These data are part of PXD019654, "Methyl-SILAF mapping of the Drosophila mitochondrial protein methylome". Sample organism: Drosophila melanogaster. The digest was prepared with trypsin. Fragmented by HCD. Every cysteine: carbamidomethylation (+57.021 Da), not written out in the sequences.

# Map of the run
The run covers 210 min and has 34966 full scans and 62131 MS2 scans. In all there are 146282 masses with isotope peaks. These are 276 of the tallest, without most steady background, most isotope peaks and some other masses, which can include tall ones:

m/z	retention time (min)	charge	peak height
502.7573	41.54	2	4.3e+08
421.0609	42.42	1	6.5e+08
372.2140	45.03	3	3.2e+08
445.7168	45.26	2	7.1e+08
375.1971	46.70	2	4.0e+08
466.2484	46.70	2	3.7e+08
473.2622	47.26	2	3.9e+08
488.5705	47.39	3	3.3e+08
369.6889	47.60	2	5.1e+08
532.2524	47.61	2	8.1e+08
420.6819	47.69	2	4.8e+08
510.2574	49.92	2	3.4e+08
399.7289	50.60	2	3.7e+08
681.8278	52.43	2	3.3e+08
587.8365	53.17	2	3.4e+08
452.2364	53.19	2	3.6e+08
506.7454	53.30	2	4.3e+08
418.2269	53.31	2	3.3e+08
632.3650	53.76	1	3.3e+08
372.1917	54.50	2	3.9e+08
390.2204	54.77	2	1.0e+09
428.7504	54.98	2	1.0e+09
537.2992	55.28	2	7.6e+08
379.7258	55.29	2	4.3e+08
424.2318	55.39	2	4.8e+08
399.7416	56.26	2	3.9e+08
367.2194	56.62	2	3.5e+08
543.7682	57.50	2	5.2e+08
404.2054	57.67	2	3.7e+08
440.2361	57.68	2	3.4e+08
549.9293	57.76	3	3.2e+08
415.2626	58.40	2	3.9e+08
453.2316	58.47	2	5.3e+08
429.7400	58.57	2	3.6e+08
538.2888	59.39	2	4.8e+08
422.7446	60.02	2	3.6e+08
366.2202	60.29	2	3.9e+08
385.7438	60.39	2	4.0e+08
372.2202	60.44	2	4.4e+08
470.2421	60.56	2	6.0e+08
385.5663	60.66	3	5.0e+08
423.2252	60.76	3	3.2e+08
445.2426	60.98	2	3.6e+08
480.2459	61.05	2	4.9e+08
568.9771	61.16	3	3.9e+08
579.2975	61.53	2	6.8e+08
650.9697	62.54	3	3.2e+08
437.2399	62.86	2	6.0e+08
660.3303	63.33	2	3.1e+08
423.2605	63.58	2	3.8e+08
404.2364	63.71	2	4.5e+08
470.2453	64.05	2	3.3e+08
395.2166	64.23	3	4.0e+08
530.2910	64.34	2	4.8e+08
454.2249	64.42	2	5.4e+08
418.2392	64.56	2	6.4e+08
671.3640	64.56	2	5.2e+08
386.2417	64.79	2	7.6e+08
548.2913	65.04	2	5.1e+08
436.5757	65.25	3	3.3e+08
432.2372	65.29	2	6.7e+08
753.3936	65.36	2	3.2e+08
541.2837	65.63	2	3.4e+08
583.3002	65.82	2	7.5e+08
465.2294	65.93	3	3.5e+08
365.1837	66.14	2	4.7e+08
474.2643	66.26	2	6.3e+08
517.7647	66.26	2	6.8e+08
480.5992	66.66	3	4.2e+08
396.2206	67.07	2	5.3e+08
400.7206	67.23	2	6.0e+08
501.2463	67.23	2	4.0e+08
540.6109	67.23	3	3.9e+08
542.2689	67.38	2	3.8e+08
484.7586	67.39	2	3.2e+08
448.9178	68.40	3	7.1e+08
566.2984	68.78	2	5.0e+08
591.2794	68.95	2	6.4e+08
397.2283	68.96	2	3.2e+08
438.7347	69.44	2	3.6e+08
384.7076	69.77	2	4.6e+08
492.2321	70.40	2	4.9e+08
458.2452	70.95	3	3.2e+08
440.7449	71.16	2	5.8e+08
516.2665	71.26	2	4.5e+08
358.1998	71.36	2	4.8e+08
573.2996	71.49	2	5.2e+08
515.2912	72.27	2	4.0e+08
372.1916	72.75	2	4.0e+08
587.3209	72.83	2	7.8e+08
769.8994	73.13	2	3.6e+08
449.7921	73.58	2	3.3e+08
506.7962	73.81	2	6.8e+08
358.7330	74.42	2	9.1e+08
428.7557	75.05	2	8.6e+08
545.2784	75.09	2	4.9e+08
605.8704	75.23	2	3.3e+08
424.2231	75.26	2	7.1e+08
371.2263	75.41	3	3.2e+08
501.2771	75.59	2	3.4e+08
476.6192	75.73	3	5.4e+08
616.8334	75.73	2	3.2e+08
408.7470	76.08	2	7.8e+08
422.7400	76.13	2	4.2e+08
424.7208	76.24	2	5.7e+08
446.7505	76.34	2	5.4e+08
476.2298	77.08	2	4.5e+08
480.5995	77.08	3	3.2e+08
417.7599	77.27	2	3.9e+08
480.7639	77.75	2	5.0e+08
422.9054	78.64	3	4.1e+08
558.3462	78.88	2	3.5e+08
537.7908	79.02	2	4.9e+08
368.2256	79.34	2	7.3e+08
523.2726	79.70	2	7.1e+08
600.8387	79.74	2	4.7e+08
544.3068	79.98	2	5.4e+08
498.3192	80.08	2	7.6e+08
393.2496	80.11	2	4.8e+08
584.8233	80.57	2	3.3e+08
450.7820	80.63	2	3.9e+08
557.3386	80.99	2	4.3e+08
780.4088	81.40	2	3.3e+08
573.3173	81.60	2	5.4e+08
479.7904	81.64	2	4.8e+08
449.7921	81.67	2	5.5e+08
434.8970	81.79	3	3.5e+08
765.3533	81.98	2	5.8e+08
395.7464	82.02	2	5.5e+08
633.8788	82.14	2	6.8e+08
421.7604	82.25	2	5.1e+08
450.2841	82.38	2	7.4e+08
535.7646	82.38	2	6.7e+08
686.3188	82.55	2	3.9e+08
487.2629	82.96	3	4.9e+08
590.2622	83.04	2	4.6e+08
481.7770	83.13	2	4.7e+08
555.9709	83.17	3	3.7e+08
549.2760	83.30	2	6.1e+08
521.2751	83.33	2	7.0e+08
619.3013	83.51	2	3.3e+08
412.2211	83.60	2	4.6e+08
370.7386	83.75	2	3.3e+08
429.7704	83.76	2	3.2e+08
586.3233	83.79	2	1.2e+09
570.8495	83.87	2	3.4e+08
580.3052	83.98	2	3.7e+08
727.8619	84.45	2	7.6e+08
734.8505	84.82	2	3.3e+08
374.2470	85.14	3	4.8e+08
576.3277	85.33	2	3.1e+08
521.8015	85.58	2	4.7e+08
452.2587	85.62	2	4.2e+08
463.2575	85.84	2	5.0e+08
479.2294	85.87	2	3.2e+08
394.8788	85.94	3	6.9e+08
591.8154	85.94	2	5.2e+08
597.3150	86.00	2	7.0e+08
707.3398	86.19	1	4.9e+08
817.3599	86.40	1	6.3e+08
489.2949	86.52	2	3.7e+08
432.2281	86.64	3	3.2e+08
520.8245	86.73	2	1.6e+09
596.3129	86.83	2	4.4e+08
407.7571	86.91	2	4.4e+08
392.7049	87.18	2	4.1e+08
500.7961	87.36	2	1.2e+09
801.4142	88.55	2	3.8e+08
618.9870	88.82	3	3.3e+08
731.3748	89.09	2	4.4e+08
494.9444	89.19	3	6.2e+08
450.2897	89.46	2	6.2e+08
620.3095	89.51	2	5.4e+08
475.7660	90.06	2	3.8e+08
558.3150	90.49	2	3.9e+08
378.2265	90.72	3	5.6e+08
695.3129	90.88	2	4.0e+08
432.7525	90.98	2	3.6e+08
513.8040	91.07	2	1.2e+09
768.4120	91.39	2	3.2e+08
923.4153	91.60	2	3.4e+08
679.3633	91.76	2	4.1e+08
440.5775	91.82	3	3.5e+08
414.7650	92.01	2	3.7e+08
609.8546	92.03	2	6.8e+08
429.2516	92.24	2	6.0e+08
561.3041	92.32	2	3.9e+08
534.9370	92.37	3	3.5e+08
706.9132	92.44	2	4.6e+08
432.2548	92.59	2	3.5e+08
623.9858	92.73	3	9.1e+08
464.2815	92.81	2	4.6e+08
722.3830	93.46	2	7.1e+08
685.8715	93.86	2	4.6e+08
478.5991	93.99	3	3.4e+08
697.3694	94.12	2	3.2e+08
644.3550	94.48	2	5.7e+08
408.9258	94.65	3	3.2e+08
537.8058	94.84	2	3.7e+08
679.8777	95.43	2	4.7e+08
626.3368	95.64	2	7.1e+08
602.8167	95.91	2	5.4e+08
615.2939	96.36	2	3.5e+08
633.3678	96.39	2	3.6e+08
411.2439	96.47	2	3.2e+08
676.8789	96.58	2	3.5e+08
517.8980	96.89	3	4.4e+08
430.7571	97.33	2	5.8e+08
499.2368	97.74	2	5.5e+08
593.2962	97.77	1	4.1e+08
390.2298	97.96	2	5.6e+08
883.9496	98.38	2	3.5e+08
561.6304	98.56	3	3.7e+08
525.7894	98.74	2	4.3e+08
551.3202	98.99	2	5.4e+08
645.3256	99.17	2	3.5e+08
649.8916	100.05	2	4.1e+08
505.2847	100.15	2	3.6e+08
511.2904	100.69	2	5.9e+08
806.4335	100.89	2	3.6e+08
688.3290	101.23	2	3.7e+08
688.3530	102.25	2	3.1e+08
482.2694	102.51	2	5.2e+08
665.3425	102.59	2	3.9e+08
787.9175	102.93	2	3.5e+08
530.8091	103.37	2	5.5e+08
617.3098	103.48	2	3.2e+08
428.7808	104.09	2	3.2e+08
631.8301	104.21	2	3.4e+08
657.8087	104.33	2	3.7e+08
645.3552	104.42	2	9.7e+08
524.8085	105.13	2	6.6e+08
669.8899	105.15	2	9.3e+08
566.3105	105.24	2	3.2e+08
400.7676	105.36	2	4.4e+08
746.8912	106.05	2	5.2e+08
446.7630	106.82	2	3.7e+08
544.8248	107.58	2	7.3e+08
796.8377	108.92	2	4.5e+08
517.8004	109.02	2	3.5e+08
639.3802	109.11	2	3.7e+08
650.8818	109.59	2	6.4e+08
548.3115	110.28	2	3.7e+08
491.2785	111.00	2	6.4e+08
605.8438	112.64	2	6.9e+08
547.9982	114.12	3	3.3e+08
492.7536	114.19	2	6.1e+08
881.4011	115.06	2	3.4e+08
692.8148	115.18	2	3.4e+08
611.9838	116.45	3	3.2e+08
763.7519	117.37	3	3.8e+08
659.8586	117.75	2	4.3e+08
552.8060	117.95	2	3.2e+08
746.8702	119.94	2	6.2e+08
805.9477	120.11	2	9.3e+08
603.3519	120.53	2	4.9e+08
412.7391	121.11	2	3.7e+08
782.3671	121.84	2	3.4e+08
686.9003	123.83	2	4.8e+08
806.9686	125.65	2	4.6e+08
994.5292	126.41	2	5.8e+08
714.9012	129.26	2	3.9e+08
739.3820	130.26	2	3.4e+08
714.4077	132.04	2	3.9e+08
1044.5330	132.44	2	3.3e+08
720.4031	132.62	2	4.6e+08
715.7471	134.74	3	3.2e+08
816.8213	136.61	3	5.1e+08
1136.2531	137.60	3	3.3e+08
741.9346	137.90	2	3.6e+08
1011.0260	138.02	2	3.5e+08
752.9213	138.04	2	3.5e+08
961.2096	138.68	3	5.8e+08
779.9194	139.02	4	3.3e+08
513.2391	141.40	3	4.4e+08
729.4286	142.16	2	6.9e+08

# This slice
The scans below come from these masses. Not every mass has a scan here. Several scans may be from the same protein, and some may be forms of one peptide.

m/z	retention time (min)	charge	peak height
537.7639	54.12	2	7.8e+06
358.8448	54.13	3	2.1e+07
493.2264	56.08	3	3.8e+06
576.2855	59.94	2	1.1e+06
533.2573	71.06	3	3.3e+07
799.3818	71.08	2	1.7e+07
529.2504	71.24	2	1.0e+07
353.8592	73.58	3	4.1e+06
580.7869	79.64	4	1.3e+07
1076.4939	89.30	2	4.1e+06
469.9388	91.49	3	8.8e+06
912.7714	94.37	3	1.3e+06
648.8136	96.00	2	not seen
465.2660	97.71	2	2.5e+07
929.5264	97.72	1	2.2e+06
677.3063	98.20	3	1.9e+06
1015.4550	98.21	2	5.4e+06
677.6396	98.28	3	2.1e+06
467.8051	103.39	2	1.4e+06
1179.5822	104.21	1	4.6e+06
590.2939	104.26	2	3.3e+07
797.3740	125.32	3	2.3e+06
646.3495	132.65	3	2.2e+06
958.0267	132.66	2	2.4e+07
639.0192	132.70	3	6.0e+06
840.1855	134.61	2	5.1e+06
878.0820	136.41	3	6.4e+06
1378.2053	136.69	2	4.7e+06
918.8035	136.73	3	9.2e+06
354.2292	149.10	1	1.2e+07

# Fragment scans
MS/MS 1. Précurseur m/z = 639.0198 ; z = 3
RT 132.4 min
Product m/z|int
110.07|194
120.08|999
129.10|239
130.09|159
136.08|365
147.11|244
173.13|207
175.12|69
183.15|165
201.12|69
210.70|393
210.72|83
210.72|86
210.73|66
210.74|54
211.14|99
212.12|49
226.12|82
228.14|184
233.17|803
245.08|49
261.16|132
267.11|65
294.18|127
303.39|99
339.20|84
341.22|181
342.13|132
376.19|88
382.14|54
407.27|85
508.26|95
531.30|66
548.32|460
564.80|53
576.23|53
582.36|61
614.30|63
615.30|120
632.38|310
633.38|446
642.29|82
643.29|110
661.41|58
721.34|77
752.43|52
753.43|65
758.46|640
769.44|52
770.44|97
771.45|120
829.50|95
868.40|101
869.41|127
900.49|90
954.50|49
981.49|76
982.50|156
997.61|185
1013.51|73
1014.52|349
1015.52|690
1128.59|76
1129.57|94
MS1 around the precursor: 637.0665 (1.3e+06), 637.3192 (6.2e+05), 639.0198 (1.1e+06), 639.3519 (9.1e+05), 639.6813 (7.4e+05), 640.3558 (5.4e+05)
Peak annotations:
136.08 Imm-Y
175.12 y1
228.14 b2
341.22 b3
531.30 y4-NH3
548.32 y4
582.36 b5
661.41 y5
758.46 y6
829.50 y7
Putative peptide: LNLIQPEDYAPIPIYR
Certainty: 0.99
Source protein: 2-oxoisovalerate dehydrogenase subunit alpha (Bckdha, Q9VHB8)

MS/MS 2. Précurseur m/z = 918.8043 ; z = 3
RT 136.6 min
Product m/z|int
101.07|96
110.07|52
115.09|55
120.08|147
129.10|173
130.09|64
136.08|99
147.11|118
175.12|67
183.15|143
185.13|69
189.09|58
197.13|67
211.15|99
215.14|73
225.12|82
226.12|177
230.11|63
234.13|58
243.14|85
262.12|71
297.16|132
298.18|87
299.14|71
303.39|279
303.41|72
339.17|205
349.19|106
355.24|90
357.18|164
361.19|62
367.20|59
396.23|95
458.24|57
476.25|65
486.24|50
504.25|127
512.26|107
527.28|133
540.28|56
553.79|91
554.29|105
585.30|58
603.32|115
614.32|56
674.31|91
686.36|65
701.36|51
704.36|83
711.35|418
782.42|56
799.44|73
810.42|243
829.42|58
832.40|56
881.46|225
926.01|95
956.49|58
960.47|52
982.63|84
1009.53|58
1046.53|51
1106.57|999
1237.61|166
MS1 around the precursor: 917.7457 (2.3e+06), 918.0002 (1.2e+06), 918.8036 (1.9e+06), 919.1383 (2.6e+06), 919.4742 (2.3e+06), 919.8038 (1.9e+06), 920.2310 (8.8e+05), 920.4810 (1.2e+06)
Peak annotations:
101.07 Imm-Q
120.08 Imm-F
129.10 y1-H2O
130.09 y1-NH3
136.08 Imm-Y
147.11 y1
183.15 internal PL-CO
189.09 internal ST
211.15 internal PL
215.14 a2
225.12 b2-H2O
226.12 internal PQ
230.11 internal TQ
234.13 internal NF-CO
243.14 b2
262.12 internal NF
297.16 internal PQA
298.18 internal SPL
339.17 b3-H2O
349.19 y3
357.18 b3
361.19 internal NFV
396.23 internal PQAV
476.25 a4
486.24 b4-H2O
504.25 b4
512.26 y4
527.28 internal PLSTQ
553.79 y11++
554.29 y11++ 13C
585.30 b5-H2O
603.32 b5
686.36 b6-H2O
704.36 b6
711.35 y7
799.44 b7-H2O
810.42 y8
881.46 y9
960.47 y19-H2O++
1009.53 y10
1106.57 y11
1237.61 y12
Putative peptide: ELNFVTISSPLSTQMPQAVGAAYAMK
Certainty: 0.99
Source protein: 2-oxoisovalerate dehydrogenase subunit alpha (Bckdha, Q9VHB8)

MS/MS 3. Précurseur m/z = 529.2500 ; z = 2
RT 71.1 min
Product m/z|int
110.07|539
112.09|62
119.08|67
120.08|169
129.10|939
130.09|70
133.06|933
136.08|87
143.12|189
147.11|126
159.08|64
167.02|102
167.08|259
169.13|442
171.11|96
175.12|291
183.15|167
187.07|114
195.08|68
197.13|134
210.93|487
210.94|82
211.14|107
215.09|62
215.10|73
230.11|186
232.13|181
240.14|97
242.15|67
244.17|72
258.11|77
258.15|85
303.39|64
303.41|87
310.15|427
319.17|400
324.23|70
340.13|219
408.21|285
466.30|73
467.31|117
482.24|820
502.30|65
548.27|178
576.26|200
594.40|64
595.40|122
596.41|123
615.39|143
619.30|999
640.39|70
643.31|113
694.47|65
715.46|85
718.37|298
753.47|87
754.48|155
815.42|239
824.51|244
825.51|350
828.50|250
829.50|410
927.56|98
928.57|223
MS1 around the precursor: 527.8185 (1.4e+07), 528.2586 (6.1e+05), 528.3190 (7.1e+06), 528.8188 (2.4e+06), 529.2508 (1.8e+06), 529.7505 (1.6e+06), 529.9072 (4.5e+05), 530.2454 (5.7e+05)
Peak annotations:
110.07 Imm-H
112.09 Imm-R-NH3
136.08 Imm-Y
175.12 y1
215.09 a2
310.15 y5++
319.17 y3
340.13 b3
408.21 y7++
482.24 y4
548.27 a5
576.26 b5
619.30 y5
718.37 y6
815.42 y7
Putative peptide: (-17.03)-QMPVHYGSR
Certainty: 0.99
Source protein: 2-oxoisovalerate dehydrogenase subunit alpha (Bckdha, Q9VHB8)

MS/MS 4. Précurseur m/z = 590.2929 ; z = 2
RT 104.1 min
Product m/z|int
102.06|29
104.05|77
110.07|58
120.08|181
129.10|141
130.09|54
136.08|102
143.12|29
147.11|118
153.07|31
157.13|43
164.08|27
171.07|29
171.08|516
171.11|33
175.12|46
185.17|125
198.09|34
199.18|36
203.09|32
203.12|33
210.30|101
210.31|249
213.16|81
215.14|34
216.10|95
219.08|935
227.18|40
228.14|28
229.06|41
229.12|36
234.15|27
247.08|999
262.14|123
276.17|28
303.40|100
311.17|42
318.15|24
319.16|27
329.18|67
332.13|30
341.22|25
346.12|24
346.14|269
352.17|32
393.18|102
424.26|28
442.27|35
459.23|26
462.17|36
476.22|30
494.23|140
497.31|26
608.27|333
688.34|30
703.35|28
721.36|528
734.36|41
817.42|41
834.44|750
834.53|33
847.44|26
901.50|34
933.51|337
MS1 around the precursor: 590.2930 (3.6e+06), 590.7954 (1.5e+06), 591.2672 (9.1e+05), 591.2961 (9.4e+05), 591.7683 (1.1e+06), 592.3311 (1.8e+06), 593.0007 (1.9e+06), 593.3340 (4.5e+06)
Peak annotations:
104.05 Imm-M
129.10 y1-H2O
130.09 y1-NH3
147.11 y1
185.17 internal VL-CO
198.09 internal NT-H2O
199.18 internal LL-CO
213.16 internal VL
216.10 internal NT
219.08 a2
227.18 internal LL
228.14 internal LN
229.06 b2-H2O
247.08 b2
262.14 y2
311.17 internal LNT-H2O
318.15 a3
329.18 internal LNT
341.22 internal LLN
346.14 b3
393.18 y3
442.27 internal LLNT
459.23 b4
462.17 internal NTMD
476.22 y4-H2O
494.23 y4
608.27 y5
703.35 y6-H2O
721.36 y6
817.42 y7-NH3
834.44 y7
933.51 y8
Putative peptide: DMVLLNTMDK
Certainty: 0.99
Source protein: 2-oxoisovalerate dehydrogenase subunit alpha (Bckdha, Q9VHB8)

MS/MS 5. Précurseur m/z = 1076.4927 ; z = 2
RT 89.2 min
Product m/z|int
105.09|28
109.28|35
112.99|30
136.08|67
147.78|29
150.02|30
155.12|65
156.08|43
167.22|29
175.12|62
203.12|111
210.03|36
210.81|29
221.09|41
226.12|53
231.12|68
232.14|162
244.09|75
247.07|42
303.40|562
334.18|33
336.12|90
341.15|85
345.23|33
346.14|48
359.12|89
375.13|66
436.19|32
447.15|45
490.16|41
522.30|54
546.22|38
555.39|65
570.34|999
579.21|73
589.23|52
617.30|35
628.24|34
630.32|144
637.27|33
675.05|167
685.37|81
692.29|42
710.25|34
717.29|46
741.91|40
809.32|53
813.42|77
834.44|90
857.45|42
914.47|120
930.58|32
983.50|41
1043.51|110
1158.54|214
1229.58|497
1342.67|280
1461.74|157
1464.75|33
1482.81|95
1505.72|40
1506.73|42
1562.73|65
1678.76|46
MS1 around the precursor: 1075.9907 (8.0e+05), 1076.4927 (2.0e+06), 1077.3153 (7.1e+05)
Peak annotations:
136.08 Imm-Y
175.12 y1
203.12 a2
221.09 internal GY
226.12 internal PQ
231.12 b2
232.14 y2
244.09 internal DQ
247.07 internal MD
334.18 internal GYI
336.12 internal DGY
341.15 internal QDP
345.23 y3
346.14 b3
359.12 internal DQD
375.13 internal MDQ
490.16 internal MDQD
570.34 y5
589.23 b5
628.24 b6-H2O
685.37 y6
809.32 b7
813.42 y7
914.47 y8
1043.51 y9
1158.54 y10
1229.58 y11
1342.67 y12
1505.72 y13
Putative peptide: VMDQDGYIADETQDPQLGR via the M+1 peak
Certainty: 0.99
Source protein: 2-oxoisovalerate dehydrogenase subunit alpha (Bckdha, Q9VHB8)

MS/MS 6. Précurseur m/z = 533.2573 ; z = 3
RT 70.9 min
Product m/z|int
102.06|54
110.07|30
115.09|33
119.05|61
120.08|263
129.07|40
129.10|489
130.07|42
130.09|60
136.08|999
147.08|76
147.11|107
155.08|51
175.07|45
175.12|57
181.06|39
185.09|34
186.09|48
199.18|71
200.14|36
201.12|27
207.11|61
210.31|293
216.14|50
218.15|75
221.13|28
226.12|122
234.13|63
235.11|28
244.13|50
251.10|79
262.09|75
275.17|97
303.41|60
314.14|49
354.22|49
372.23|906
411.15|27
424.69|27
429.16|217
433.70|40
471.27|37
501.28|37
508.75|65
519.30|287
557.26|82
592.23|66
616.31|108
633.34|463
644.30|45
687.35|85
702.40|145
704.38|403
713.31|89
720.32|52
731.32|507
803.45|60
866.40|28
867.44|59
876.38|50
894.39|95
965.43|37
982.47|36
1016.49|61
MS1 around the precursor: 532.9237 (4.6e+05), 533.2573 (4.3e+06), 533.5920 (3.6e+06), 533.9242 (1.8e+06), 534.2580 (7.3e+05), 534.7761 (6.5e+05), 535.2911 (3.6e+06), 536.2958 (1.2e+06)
Peak annotations:
102.06 Imm-E
120.08 Imm-F
129.07 internal GA
129.10 y1-H2O
130.09 y1-NH3
136.08 Imm-Y
147.08 a2
147.11 y1
155.08 internal PG
175.07 b2
185.09 internal PS
186.09 internal AN
200.14 y2-H2O
201.12 y2-NH3
207.11 internal YA-CO
216.14 internal SK
218.15 y2
226.12 internal PGA
235.11 internal YA
244.13 b5++
275.17 y3
314.14 internal PSE
354.22 y4-H2O
372.23 y4
429.16 internal PSED
519.30 y5
592.23 internal PSEDY
616.31 y6-NH3
633.34 y6
687.35 y7-NH3
704.38 y7
713.31 b7-H2O
731.32 b7
866.40 a8
867.44 y8
876.38 b8-H2O
894.39 b8
965.43 b9
982.47 y9
Putative peptide: SSKPSEDYANFPGAK
Certainty: 0.99
Source protein: 2-oxoisovalerate dehydrogenase subunit alpha (Bckdha, Q9VHB8)

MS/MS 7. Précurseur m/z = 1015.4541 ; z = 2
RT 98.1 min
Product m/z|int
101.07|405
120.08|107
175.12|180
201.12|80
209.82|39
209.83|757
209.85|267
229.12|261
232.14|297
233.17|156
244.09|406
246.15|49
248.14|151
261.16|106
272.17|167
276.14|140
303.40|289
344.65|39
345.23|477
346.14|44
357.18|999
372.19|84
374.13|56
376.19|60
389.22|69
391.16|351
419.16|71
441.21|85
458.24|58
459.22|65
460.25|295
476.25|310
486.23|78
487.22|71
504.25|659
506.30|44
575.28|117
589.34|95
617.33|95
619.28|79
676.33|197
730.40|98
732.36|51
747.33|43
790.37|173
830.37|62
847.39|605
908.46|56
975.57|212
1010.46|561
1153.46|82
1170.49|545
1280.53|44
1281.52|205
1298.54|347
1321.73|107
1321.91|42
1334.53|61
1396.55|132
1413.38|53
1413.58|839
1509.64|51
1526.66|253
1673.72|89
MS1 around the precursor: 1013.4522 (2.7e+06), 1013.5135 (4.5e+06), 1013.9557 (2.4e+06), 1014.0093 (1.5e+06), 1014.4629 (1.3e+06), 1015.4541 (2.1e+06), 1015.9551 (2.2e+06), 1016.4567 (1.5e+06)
Peak annotations:
101.07 Imm-Q
120.08 Imm-F
175.12 y1
201.12 a2
229.12 b2
232.14 y2
233.17 internal FI-CO
244.09 internal DQ
248.14 internal QF-CO
261.16 internal FI
276.14 internal QF
345.23 y3
357.18 b3
376.19 internal FID
389.22 internal QFI
391.16 internal DQF
460.25 y4
476.25 a4
486.23 b4-H2O
487.22 b4-NH3
504.25 b4
575.28 y5
589.34 a5
617.33 b5
676.33 y6
732.36 b6
790.37 y7
830.37 y8-NH3
847.39 y8
1010.46 y9
1153.46 y10-NH3
1170.49 y10
1280.53 y11-H2O
1281.52 y11-NH3
1298.54 y11
1396.55 y12-NH3
1413.58 y12
1509.64 y13-NH3
1526.66 y13
1673.72 y14
Putative peptide: IDQFIDQCYGNTDDLGR
Certainty: 0.99
Source protein: 2-oxoisovalerate dehydrogenase subunit alpha (Bckdha, Q9VHB8)

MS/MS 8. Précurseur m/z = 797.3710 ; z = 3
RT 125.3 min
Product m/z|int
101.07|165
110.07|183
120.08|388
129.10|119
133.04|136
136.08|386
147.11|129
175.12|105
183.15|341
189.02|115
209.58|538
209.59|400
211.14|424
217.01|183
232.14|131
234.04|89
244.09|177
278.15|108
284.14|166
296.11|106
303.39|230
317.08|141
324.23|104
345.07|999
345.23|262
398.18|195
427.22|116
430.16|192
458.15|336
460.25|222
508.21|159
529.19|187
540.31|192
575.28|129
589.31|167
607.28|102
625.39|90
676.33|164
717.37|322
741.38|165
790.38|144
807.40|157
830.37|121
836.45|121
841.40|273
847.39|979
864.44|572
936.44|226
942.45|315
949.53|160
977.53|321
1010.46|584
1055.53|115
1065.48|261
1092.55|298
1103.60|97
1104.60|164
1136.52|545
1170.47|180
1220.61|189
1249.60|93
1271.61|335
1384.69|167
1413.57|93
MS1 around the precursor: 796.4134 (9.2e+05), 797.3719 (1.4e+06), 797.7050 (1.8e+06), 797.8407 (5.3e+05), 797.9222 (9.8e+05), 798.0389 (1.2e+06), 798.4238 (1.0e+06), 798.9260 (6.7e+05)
Against scan 7, this peptide measures about 360.20 Da heavier. Shared peaks include scan 7's y3, y4, y5, y6, y7, y8, y9 and y12. Moved by the same mass: that scan's b2 to 589.31 (b5 here), b3 to 717.37 (b6 here), b4 to 864.44 (b7 here), b5 to 977.53 (b8 here), b6 to 1092.55 (b9 here).
Peak annotations:
101.07 Imm-Q
120.08 Imm-F
133.04 Imm-C(cam)
136.08 Imm-Y
175.12 y1
232.14 y2
345.23 y3
460.25 y4
575.28 y5
589.31 b5
676.33 y6
717.37 b6
790.38 y7
830.37 y8-NH3
836.45 a7
847.39 y8
864.44 b7
949.53 a8
977.53 b8
1010.46 y9
1092.55 b9
1220.61 b10
1413.57 y12
Putative peptide: GFRIDQFIDQCYGNTDDLGR
Certainty: 0.99
Source protein: 2-oxoisovalerate dehydrogenase subunit alpha (Bckdha, Q9VHB8)

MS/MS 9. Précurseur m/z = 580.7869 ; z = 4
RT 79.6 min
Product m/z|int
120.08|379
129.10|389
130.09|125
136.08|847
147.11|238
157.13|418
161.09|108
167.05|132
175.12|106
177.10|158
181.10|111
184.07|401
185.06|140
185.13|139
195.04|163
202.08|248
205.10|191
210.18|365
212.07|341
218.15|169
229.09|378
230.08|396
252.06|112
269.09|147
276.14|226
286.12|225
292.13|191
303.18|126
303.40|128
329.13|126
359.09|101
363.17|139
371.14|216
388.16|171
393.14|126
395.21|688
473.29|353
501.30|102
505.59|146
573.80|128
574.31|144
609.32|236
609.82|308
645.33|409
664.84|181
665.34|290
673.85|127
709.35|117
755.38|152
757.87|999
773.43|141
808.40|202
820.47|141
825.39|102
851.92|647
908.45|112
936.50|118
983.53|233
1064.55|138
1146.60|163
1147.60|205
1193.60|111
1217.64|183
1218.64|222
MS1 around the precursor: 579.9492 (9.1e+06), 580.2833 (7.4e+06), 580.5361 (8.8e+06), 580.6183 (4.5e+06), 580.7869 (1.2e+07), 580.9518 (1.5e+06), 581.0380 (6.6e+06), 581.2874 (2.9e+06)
Peak annotations:
120.08 Imm-F
136.08 Imm-Y
157.13 internal AI-CO
175.12 y1
177.10 internal GF-CO
185.13 internal AI
205.10 internal GF
212.07 b2-NH3
229.09 b2
230.08 internal GDG
269.09 b3-NH3
276.14 internal GFA
286.12 b3
292.13 internal QY
303.18 y3
473.29 y5
505.59 y14+++
645.33 y7
709.35 y13++
757.87 y14++
773.43 y8
808.40 y15++
851.92 y16++
908.45 y17++
936.50 y9
1064.55 y10
1193.60 y11
Putative peptide: NNGFAISTPSHEQYKGDGIAGR via the M+1 peak
Certainty: 0.99
Source protein: 2-oxoisovalerate dehydrogenase subunit alpha (Bckdha, Q9VHB8)

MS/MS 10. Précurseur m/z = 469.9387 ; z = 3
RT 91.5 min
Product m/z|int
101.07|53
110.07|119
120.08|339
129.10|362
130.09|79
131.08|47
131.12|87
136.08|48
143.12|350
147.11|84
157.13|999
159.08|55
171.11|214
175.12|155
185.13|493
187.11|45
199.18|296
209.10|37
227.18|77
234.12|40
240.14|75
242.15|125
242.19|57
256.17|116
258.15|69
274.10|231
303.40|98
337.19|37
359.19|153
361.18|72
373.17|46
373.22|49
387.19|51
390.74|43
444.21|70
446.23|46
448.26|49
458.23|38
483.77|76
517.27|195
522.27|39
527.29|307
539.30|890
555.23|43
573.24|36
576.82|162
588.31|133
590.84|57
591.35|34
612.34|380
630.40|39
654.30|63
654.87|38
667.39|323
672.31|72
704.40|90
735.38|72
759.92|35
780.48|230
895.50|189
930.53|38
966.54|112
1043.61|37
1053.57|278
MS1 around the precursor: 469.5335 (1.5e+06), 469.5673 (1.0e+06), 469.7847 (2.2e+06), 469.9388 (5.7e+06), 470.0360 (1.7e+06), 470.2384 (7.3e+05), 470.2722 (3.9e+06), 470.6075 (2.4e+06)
Peak annotations:
101.07 a1
120.08 Imm-F
129.10 y1-H2O
130.09 y1-NH3
147.11 y1
242.15 b2
483.77 y8++
527.29 y9++
591.35 y5
704.40 p++
930.53 b8
966.54 y8
1043.61 b9
1053.57 y9
Putative peptide: QIISDFILIAM(+15.99)K
Certainty: 0.70
Other contenders: other (confidence 0.30)
Source protein: CBY1-interacting BAR domain-containing protein homolog (Fam92, Q9VK91), if the peptide is right

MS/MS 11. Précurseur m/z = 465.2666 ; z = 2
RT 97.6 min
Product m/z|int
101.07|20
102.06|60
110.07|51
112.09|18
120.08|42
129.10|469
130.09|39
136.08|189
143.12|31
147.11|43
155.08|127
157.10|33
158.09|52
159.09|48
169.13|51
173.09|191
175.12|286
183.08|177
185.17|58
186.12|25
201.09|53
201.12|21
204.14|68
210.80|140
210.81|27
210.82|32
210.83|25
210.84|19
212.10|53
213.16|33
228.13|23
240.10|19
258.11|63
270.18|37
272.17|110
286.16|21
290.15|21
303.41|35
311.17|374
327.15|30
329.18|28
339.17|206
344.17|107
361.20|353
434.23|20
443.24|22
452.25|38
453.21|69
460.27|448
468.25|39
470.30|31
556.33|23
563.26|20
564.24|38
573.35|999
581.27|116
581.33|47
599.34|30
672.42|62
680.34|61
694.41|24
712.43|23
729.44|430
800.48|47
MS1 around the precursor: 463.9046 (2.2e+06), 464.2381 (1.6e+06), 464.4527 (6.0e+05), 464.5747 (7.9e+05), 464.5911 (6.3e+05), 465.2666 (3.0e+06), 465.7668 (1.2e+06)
Peak annotations:
102.06 a1
112.09 Imm-R-NH3
129.10 internal GV-CO
157.10 internal GV
158.09 y1-NH3
159.09 Imm-W
173.09 a2
175.12 y1
183.08 b2-H2O
185.17 internal VL-CO
201.09 b2
213.16 internal VL
228.13 internal AGV
240.10 b3-H2O
258.11 b3
270.18 internal GVL
286.16 internal VW
339.17 b4-H2O
344.17 y2-NH3
361.20 y2
443.24 y3-NH3
452.25 b5-H2O
460.27 y3
556.33 y4-NH3
573.35 y4
672.42 y5
729.44 y6
800.48 y7
Putative peptide: EAGVLVWR
Certainty: 0.99
Source protein: 2-oxoisovalerate dehydrogenase subunit alpha (Bckdha, Q9VHB8)

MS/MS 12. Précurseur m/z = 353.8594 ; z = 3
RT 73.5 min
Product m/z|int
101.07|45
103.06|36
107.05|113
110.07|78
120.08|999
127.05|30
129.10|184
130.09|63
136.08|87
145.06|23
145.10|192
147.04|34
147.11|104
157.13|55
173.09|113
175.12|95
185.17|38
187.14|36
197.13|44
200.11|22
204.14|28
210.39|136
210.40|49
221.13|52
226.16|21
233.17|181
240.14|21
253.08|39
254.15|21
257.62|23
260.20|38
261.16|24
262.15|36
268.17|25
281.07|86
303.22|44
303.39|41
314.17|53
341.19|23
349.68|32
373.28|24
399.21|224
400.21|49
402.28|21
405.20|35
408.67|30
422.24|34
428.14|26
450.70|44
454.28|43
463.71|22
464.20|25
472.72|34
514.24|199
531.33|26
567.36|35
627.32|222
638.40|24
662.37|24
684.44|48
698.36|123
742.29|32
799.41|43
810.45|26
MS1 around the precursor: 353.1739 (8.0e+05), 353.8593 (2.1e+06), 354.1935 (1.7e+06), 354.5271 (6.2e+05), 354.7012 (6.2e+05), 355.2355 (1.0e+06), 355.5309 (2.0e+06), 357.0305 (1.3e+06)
Peak annotations:
101.07 Imm-Q
129.10 y1-H2O
130.09 y1-NH3
147.11 y1
240.14 b2
303.22 y2
402.28 y3
531.33 y4
Putative peptide: (-17.03)-QKAMSEVRK
Certainty: 0.40
Other contenders: other (confidence 0.60)
Source protein: Probable ATP-dependent RNA helicase kurz (kz, O46072), if the peptide is right

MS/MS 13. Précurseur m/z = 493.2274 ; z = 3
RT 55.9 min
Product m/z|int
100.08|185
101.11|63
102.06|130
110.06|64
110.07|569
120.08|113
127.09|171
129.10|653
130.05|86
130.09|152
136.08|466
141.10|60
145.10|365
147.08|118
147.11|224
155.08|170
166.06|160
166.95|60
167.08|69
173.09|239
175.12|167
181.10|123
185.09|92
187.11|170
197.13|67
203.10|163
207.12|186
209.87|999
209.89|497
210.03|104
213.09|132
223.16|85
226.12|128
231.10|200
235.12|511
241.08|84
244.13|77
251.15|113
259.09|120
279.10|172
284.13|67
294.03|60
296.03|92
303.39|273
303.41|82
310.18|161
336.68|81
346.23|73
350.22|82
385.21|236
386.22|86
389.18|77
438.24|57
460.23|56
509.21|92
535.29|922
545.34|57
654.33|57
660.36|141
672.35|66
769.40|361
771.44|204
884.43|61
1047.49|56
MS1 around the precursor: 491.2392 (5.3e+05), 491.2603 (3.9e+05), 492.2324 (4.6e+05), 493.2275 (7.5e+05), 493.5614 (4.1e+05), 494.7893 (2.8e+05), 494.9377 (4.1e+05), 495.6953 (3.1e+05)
Peak annotations:
101.11 Imm-K
102.06 Imm-E
110.07 Imm-H
129.10 y1-H2O
130.09 y1-NH3
136.08 Imm-Y
145.10 a2
147.08 y2-NH3++
147.11 y1
155.08 b2-H2O
173.09 b2
284.13 b3-H2O
310.18 y2
336.68 y5++
385.21 y6++
389.18 internal PQY
438.24 y3
460.23 internal PHPQ
535.29 y4
672.35 y5
769.40 y6
884.43 y7
1047.49 y8
Putative peptide: ATEEYDPHPQYK
Certainty: 0.99
Source protein: IP21134p (CG1331-RA, B3DNH1)

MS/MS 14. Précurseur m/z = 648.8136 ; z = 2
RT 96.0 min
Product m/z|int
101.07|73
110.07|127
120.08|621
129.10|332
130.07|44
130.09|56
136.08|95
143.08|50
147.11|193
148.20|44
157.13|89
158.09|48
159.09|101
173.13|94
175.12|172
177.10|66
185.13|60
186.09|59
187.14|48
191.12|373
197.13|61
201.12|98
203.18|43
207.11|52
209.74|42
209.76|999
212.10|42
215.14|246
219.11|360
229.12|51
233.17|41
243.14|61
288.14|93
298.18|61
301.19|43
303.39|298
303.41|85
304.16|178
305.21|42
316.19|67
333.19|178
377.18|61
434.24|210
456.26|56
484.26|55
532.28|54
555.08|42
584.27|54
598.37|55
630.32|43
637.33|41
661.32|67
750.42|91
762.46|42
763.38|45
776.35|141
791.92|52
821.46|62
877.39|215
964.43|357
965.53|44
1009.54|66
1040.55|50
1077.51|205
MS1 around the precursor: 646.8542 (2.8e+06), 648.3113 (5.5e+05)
Peak annotations:
120.08 Imm-F
158.09 y1-NH3
175.12 y1
191.12 a2
219.11 b2
304.16 y2
532.28 y4
661.32 y5
776.35 y6
877.39 y7
964.43 y8
1077.51 y9
Putative peptide: FALSTDELDER via the M+1 peak
Certainty: 0.99
Source protein: Procollagen-lysine,2-oxoglutarate 5-dioxygenase (Plod, Q9VTH0)

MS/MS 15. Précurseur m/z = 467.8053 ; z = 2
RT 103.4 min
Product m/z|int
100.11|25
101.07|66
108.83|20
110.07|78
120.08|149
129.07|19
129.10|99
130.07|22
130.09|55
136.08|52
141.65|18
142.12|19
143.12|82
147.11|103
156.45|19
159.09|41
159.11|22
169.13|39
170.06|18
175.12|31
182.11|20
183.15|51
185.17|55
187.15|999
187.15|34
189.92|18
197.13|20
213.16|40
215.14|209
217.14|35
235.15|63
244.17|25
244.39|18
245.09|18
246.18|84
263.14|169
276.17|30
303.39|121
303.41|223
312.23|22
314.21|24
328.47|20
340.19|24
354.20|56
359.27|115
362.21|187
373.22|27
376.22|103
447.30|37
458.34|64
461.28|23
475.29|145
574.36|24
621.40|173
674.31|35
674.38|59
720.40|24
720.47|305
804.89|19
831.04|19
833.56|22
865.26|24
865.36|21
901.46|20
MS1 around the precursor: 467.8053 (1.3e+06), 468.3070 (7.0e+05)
Peak annotations:
129.10 y1-H2O
130.09 y1-NH3
136.08 Imm-Y
147.11 y1
185.17 internal LV-CO
187.15 a2
197.13 b2-H2O
213.16 internal LV
215.14 b2
235.15 internal VY-CO
246.18 y2
263.14 internal VY
312.23 internal VLV
314.21 b3
359.27 y3
362.21 internal VYV
376.22 internal LVY
458.34 y4
475.29 internal LVYV
621.40 y5
720.47 y6
833.56 y7
Putative peptide: TLVYVLVK
Certainty: 0.99
Source protein: LP21747p (GCR(ich), Q0IGW9)

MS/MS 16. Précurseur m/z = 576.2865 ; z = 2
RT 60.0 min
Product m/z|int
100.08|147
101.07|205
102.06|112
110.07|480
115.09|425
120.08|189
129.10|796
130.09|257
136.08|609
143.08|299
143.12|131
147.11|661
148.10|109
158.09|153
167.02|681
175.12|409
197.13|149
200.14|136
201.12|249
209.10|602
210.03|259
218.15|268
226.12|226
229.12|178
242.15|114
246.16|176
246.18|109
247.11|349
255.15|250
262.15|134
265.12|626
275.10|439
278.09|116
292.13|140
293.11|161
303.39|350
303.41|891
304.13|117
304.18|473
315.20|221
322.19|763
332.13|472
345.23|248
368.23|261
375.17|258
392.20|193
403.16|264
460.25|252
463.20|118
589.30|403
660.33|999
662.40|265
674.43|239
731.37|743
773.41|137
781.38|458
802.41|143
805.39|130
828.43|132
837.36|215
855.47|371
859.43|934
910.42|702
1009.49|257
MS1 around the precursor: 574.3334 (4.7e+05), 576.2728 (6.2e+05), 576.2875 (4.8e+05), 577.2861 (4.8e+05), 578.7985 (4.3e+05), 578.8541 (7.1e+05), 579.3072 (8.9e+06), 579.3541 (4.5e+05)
Peak annotations:
102.06 Imm-E
115.09 a2
129.10 y1-H2O
130.09 y1-NH3
136.08 Imm-Y
143.08 b2
147.11 y1
242.15 b3
246.18 y2
781.38 y6
910.42 y7
1009.49 y8
Putative peptide: AAVEENYEVK
Certainty: 0.98
Source protein: Aminopeptidase (CG5839, Q8MRN5)

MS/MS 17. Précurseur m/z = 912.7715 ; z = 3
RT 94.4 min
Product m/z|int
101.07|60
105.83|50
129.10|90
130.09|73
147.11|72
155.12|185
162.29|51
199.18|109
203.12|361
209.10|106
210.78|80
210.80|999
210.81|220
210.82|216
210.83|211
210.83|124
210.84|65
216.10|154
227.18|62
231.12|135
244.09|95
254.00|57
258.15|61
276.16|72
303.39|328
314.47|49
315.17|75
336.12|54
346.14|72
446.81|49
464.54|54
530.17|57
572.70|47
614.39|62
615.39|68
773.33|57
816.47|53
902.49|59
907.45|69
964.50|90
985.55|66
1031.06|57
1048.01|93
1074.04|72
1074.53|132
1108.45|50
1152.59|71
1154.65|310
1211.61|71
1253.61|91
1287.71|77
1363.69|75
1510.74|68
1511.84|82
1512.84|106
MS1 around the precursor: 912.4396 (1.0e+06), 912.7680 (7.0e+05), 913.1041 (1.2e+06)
Peak annotations:
101.07 Imm-Q
129.10 y1-H2O
130.09 y1-NH3
147.11 y1
203.12 a2
231.12 b2
258.15 y2-H2O
276.16 y2
336.12 internal DGY
346.14 b3
816.47 y7
907.45 y16++
1074.04 y19++
1074.53 y19++ 13C
1108.45 b10
1154.65 y10
Putative peptide: VMDQDGYIADETQDPQLGREVVEK via the M+1 peak
Certainty: 0.90
Source protein: 2-oxoisovalerate dehydrogenase subunit alpha (Bckdha, Q9VHB8)

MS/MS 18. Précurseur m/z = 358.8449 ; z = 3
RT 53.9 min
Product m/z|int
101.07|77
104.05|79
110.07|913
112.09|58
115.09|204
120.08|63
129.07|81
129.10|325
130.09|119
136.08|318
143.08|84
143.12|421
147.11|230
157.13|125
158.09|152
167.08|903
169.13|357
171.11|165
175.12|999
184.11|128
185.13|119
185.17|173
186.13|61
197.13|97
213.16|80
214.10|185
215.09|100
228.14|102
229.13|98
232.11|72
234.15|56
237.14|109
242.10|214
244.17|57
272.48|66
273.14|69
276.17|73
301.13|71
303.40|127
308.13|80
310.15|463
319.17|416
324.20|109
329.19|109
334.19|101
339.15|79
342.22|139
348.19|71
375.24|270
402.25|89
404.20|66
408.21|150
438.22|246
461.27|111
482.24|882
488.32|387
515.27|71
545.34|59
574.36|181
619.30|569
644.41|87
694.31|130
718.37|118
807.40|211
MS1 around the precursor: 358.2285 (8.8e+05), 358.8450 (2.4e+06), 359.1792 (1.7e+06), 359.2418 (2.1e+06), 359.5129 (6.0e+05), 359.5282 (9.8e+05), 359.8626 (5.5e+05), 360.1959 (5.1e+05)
Compared with scan 3, the neutral mass is about 17.03 Da heavier. Shared peaks include scan 3's y1, y3, y4, y5, y5++, y6 and y7++.
Peak annotations:
101.07 a1
104.05 Imm-M
110.07 Imm-H
112.09 Imm-R-NH3
136.08 Imm-Y
158.09 y1-NH3
169.13 internal PV-CO
175.12 y1
197.13 internal PV
232.11 a2
237.14 internal VH
242.10 b2-H2O
272.48 y7+++
273.14 internal HY-CO
301.13 internal HY
308.13 internal YGS
310.15 y5++
319.17 y3
334.19 internal PVH
339.15 b3-H2O
408.21 y7++
438.22 b4-H2O
482.24 y4
619.30 y5
718.37 y6
Putative peptide: QMPVHYGSR
Certainty: 0.99
Source protein: 2-oxoisovalerate dehydrogenase subunit alpha (Bckdha, Q9VHB8)

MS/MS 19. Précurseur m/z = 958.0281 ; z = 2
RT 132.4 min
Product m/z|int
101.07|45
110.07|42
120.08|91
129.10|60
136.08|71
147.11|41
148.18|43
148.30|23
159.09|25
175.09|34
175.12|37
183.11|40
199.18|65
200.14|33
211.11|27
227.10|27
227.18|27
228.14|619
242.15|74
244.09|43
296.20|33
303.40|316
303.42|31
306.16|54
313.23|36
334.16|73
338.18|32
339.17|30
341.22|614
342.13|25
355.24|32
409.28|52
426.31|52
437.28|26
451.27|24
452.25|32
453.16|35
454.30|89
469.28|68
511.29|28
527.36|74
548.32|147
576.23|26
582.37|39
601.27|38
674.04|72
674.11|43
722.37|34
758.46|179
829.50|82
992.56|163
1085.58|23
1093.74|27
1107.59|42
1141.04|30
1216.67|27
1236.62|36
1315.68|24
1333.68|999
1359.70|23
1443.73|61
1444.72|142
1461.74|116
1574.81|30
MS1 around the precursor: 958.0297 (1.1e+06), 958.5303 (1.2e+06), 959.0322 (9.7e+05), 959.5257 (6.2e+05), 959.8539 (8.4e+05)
Same neutral mass as scan 1, in a different charge state and at about the same time. Recurring here: scan 1's b2, b3, b5, y1, y4, y6 and y7.
Peak annotations:
101.07 Imm-Q
136.08 Imm-Y
175.12 y1
199.18 internal LI-CO
200.14 a2
211.11 b2-NH3
227.10 internal PE
227.18 internal LI
228.14 b2
242.15 internal IQ
313.23 a3
338.18 y2
341.22 b3
342.13 internal PED
355.24 internal LIQ
426.31 a4
437.28 b4-NH3
451.27 y3
454.30 b4
469.28 internal NLIQ
548.32 y4
576.23 internal PEDYA
582.37 b5
722.37 y12-H2O++
758.46 y6
829.50 y7
992.56 y8
1107.59 y9
1236.62 y10
1315.68 y11-H2O
1333.68 y11
1443.73 y12-H2O
1444.72 y12-NH3
1461.74 y12
Putative peptide: LNLIQPEDYAPIPIYR
Certainty: 0.99
Source protein: 2-oxoisovalerate dehydrogenase subunit alpha (Bckdha, Q9VHB8)

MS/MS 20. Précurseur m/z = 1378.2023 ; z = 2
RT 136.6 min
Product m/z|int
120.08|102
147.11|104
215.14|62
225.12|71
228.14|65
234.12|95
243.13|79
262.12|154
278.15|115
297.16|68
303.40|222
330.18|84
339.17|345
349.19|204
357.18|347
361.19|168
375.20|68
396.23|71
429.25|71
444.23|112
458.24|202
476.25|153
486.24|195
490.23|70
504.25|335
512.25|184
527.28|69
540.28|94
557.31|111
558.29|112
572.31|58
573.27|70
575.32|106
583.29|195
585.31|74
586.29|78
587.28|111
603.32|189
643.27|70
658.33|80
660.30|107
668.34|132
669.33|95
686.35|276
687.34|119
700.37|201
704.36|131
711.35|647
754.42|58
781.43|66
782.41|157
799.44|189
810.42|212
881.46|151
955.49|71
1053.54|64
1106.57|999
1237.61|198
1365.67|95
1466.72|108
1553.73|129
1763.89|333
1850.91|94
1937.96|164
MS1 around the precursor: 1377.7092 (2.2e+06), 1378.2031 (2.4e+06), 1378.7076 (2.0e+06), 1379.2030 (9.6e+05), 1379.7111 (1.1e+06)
Peak annotations:
120.08 Imm-F
147.11 y1
215.14 a2
225.12 b2-H2O
228.14 internal LN
234.12 internal NF-CO
243.13 b2
262.12 internal NF
278.15 y2
297.16 internal PQA
339.17 b3-H2O
349.19 y3
357.18 b3
361.19 internal NFV
375.20 internal LNF
396.23 internal PQAV
476.25 a4
486.24 b4-H2O
504.25 b4
512.25 y4
527.28 internal PLSTQ
575.32 a5
583.29 y5
585.31 b5-H2O
586.29 b5-NH3
603.32 b5
658.33 internal PLSTQM
686.35 b6-H2O
687.34 b6-NH3
704.36 b6
711.35 y7
799.44 b7-H2O
810.42 y8
881.46 y9
1106.57 y11
1237.61 y12
1365.67 y13
1466.72 y14
1763.89 y17
1850.91 y18
1937.96 y19
Putative peptide: ELNFVTISSPLSTQMPQAVGAAYAMK via the M+1 peak
Certainty: 0.99
Source protein: 2-oxoisovalerate dehydrogenase subunit alpha (Bckdha, Q9VHB8)

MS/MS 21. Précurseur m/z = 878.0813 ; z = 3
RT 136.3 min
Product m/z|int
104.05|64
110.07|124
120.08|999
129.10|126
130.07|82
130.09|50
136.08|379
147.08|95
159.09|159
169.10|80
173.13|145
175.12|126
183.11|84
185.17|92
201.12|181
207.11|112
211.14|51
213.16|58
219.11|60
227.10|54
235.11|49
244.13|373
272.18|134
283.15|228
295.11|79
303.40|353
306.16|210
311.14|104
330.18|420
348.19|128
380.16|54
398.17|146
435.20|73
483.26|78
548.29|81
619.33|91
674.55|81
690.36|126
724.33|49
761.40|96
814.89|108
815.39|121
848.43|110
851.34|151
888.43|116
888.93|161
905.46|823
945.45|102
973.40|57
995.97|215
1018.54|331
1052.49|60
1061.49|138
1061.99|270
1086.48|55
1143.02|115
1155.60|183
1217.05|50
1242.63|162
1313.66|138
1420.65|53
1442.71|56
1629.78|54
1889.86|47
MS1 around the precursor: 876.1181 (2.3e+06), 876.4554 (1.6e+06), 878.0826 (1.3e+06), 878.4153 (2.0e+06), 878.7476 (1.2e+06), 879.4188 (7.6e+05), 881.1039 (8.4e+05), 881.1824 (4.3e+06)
Peak annotations:
104.05 Imm-M
110.07 Imm-H
120.08 Imm-F
136.08 Imm-Y
173.13 a2
175.12 y1
183.11 b2-H2O
201.12 b2
207.11 internal SF-CO
235.11 internal SF
283.15 internal FY-CO
295.11 internal YM
306.16 y2
311.14 internal FY
330.18 b3-H2O
348.19 b3
380.16 internal SFY-H2O
398.17 internal SFY
435.20 y3
548.29 y4
619.33 y5
690.36 y6
761.40 y7
814.89 y16++
815.39 y16++ 13C
848.43 y8
888.43 y17++
888.93 y17++ 13C
905.46 y9
945.45 y18++
995.97 y19++
1018.54 y10
1052.49 y20-H2O++
1061.49 b9
1143.02 y21++
1155.60 y11
1242.63 y12
1313.66 y13
1442.71 y14
Putative peptide: ISFYMTNFGEEASHIGSAAALEMR
Certainty: 0.99
Source protein: 2-oxoisovalerate dehydrogenase subunit alpha (Bckdha, Q9VHB8)

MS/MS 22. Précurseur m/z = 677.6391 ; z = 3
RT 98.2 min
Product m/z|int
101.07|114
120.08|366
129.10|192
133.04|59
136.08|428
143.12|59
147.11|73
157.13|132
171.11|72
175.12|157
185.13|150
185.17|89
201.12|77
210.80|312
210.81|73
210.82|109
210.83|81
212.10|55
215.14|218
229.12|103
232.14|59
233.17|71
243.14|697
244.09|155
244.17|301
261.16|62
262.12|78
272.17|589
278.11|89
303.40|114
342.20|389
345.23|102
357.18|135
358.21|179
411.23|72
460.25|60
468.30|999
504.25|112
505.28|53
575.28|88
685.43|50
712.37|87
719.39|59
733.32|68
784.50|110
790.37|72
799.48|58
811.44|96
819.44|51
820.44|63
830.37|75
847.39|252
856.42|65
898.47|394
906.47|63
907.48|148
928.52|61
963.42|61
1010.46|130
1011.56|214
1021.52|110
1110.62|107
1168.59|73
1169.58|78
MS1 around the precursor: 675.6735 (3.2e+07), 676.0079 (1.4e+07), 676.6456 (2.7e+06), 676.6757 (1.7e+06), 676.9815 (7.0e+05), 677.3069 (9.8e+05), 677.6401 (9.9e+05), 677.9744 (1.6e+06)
Peak annotations:
101.07 Imm-Q
120.08 Imm-F
133.04 Imm-C(cam)
136.08 Imm-Y
175.12 y1
201.12 a2
229.12 b2
232.14 y2
345.23 y3
357.18 b3
460.25 y4
504.25 b4
575.28 y5
790.37 y7
830.37 y8-NH3
847.39 y8
1010.46 y9
Putative peptide: IDQFIDQCYGNTDDLGR via the M+1 peak
Certainty: 0.98
Source protein: 2-oxoisovalerate dehydrogenase subunit alpha (Bckdha, Q9VHB8)

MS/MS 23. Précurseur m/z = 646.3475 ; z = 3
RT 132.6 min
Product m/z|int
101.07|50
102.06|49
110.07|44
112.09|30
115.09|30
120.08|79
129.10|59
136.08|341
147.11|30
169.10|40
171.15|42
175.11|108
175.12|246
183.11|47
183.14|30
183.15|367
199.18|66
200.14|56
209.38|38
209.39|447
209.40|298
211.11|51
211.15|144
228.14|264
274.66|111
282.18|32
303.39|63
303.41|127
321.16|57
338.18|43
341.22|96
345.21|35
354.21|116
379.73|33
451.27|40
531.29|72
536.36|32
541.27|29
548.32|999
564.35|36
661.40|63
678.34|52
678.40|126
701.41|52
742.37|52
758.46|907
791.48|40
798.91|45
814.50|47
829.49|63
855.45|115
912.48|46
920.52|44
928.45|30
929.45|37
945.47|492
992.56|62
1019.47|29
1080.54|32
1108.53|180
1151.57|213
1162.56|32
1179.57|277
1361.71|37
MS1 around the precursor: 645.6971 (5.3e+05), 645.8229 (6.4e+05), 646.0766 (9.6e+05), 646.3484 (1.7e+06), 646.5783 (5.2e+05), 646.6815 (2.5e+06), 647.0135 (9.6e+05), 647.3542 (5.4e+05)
Compared with scan 19, the neutral mass is about 21.98 Da heavier. Recurring here: scan 19's b3, y1, y2, y3, y4, y6, y7 and y8.
Peak annotations:
101.07 Imm-Q
112.09 Imm-R-NH3
136.08 Imm-Y
169.10 internal AP
175.12 y1
183.15 internal PI-CO
200.14 a2
211.11 b2-NH3
211.15 internal PI
228.14 b2
274.66 y4++
282.18 internal API
321.16 y2-NH3
338.18 y2
341.22 b3
379.73 y6++
451.27 y3
531.29 y4-NH3
548.32 y4
564.35 b5-H2O
661.40 y5
678.34 y11++
742.37 y12++
758.46 y6
798.91 y13++
829.49 y7
855.45 y14++
912.48 y15++
928.45 b8-NH3
945.47 b8
992.56 y8
1080.54 a9
1108.53 b9
1151.57 a10
1162.56 b10-NH3
1179.57 b10
Putative peptide: LNLIQPEDYAPIPIYR, carrying a sodium ion in place of a proton (+21.982 Da) at an undetermined site
Certainty: 0.90
Source protein: 2-oxoisovalerate dehydrogenase subunit alpha (Bckdha, Q9VHB8)

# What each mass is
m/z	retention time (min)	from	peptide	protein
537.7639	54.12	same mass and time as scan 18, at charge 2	QMPVHYGSR	Bckdha
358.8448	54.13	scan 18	QMPVHYGSR	Bckdha
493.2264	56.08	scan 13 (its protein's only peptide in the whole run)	ATEEYDPHPQYK	IP21134p (B3DNH1) (rests on one peptide)
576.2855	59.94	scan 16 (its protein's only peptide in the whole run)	AAVEENYEVK	Aminopeptidase (Q8MRN5) (rests on one peptide)
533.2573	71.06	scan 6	SSKPSEDYANFPGAK	Bckdha
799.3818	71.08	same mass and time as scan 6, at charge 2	SSKPSEDYANFPGAK	Bckdha
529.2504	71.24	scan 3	(-17.03)-QMPVHYGSR	Bckdha
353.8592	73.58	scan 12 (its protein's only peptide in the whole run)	(-17.03)-QKAMSEVRK (only a guess)	kz, if the peptide is right (rests on one peptide)
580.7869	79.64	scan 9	NNGFAISTPSHEQYKGDGIAGR via the M+1 peak	Bckdha
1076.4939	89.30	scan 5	VMDQDGYIADETQDPQLGR via the M+1 peak	Bckdha
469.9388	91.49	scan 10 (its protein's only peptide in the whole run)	QIISDFILIAM(+15.99)K (uncertain)	Fam92, if the peptide is right (rests on one peptide)
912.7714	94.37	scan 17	VMDQDGYIADETQDPQLGREVVEK via the M+1 peak	Bckdha
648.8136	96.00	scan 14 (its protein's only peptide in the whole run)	FALSTDELDER via the M+1 peak	Plod (rests on one peptide)
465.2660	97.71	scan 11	EAGVLVWR	Bckdha
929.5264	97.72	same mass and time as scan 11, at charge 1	EAGVLVWR	Bckdha
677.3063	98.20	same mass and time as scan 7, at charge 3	IDQFIDQCYGNTDDLGR	Bckdha
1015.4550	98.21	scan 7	IDQFIDQCYGNTDDLGR	Bckdha
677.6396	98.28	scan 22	IDQFIDQCYGNTDDLGR via the M+1 peak	Bckdha
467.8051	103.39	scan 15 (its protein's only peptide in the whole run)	TLVYVLVK	GCR(ich) (rests on one peptide)
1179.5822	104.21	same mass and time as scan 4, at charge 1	DMVLLNTMDK	Bckdha
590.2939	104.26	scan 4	DMVLLNTMDK	Bckdha
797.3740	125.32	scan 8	GFRIDQFIDQCYGNTDDLGR	Bckdha
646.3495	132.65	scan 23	LNLIQPEDYAPIPIYR + a sodium ion in place of a proton (+21.982 Da) (site open)	Bckdha
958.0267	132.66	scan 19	LNLIQPEDYAPIPIYR	Bckdha
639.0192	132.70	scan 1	LNLIQPEDYAPIPIYR	Bckdha
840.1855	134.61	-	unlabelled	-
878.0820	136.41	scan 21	ISFYMTNFGEEASHIGSAAALEMR	Bckdha
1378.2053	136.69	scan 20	ELNFVTISSPLSTQMPQAVGAAYAMK via the M+1 peak	Bckdha
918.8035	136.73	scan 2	ELNFVTISSPLSTQMPQAVGAAYAMK	Bckdha
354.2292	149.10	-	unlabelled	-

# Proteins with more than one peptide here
- Scans 1, 2, 3, 4, 5, 6, 7, 8, 9, 11, 17, 18, 19, 20, 21, 22 and 23: 12 peptides of 2-oxoisovalerate dehydrogenase subunit alpha (Bckdha, Q9VHB8). These scans cover residues 36-50, 57-96, 100-109, 120-143, 152-179, 182-216 and 259-280 of its 439 residues.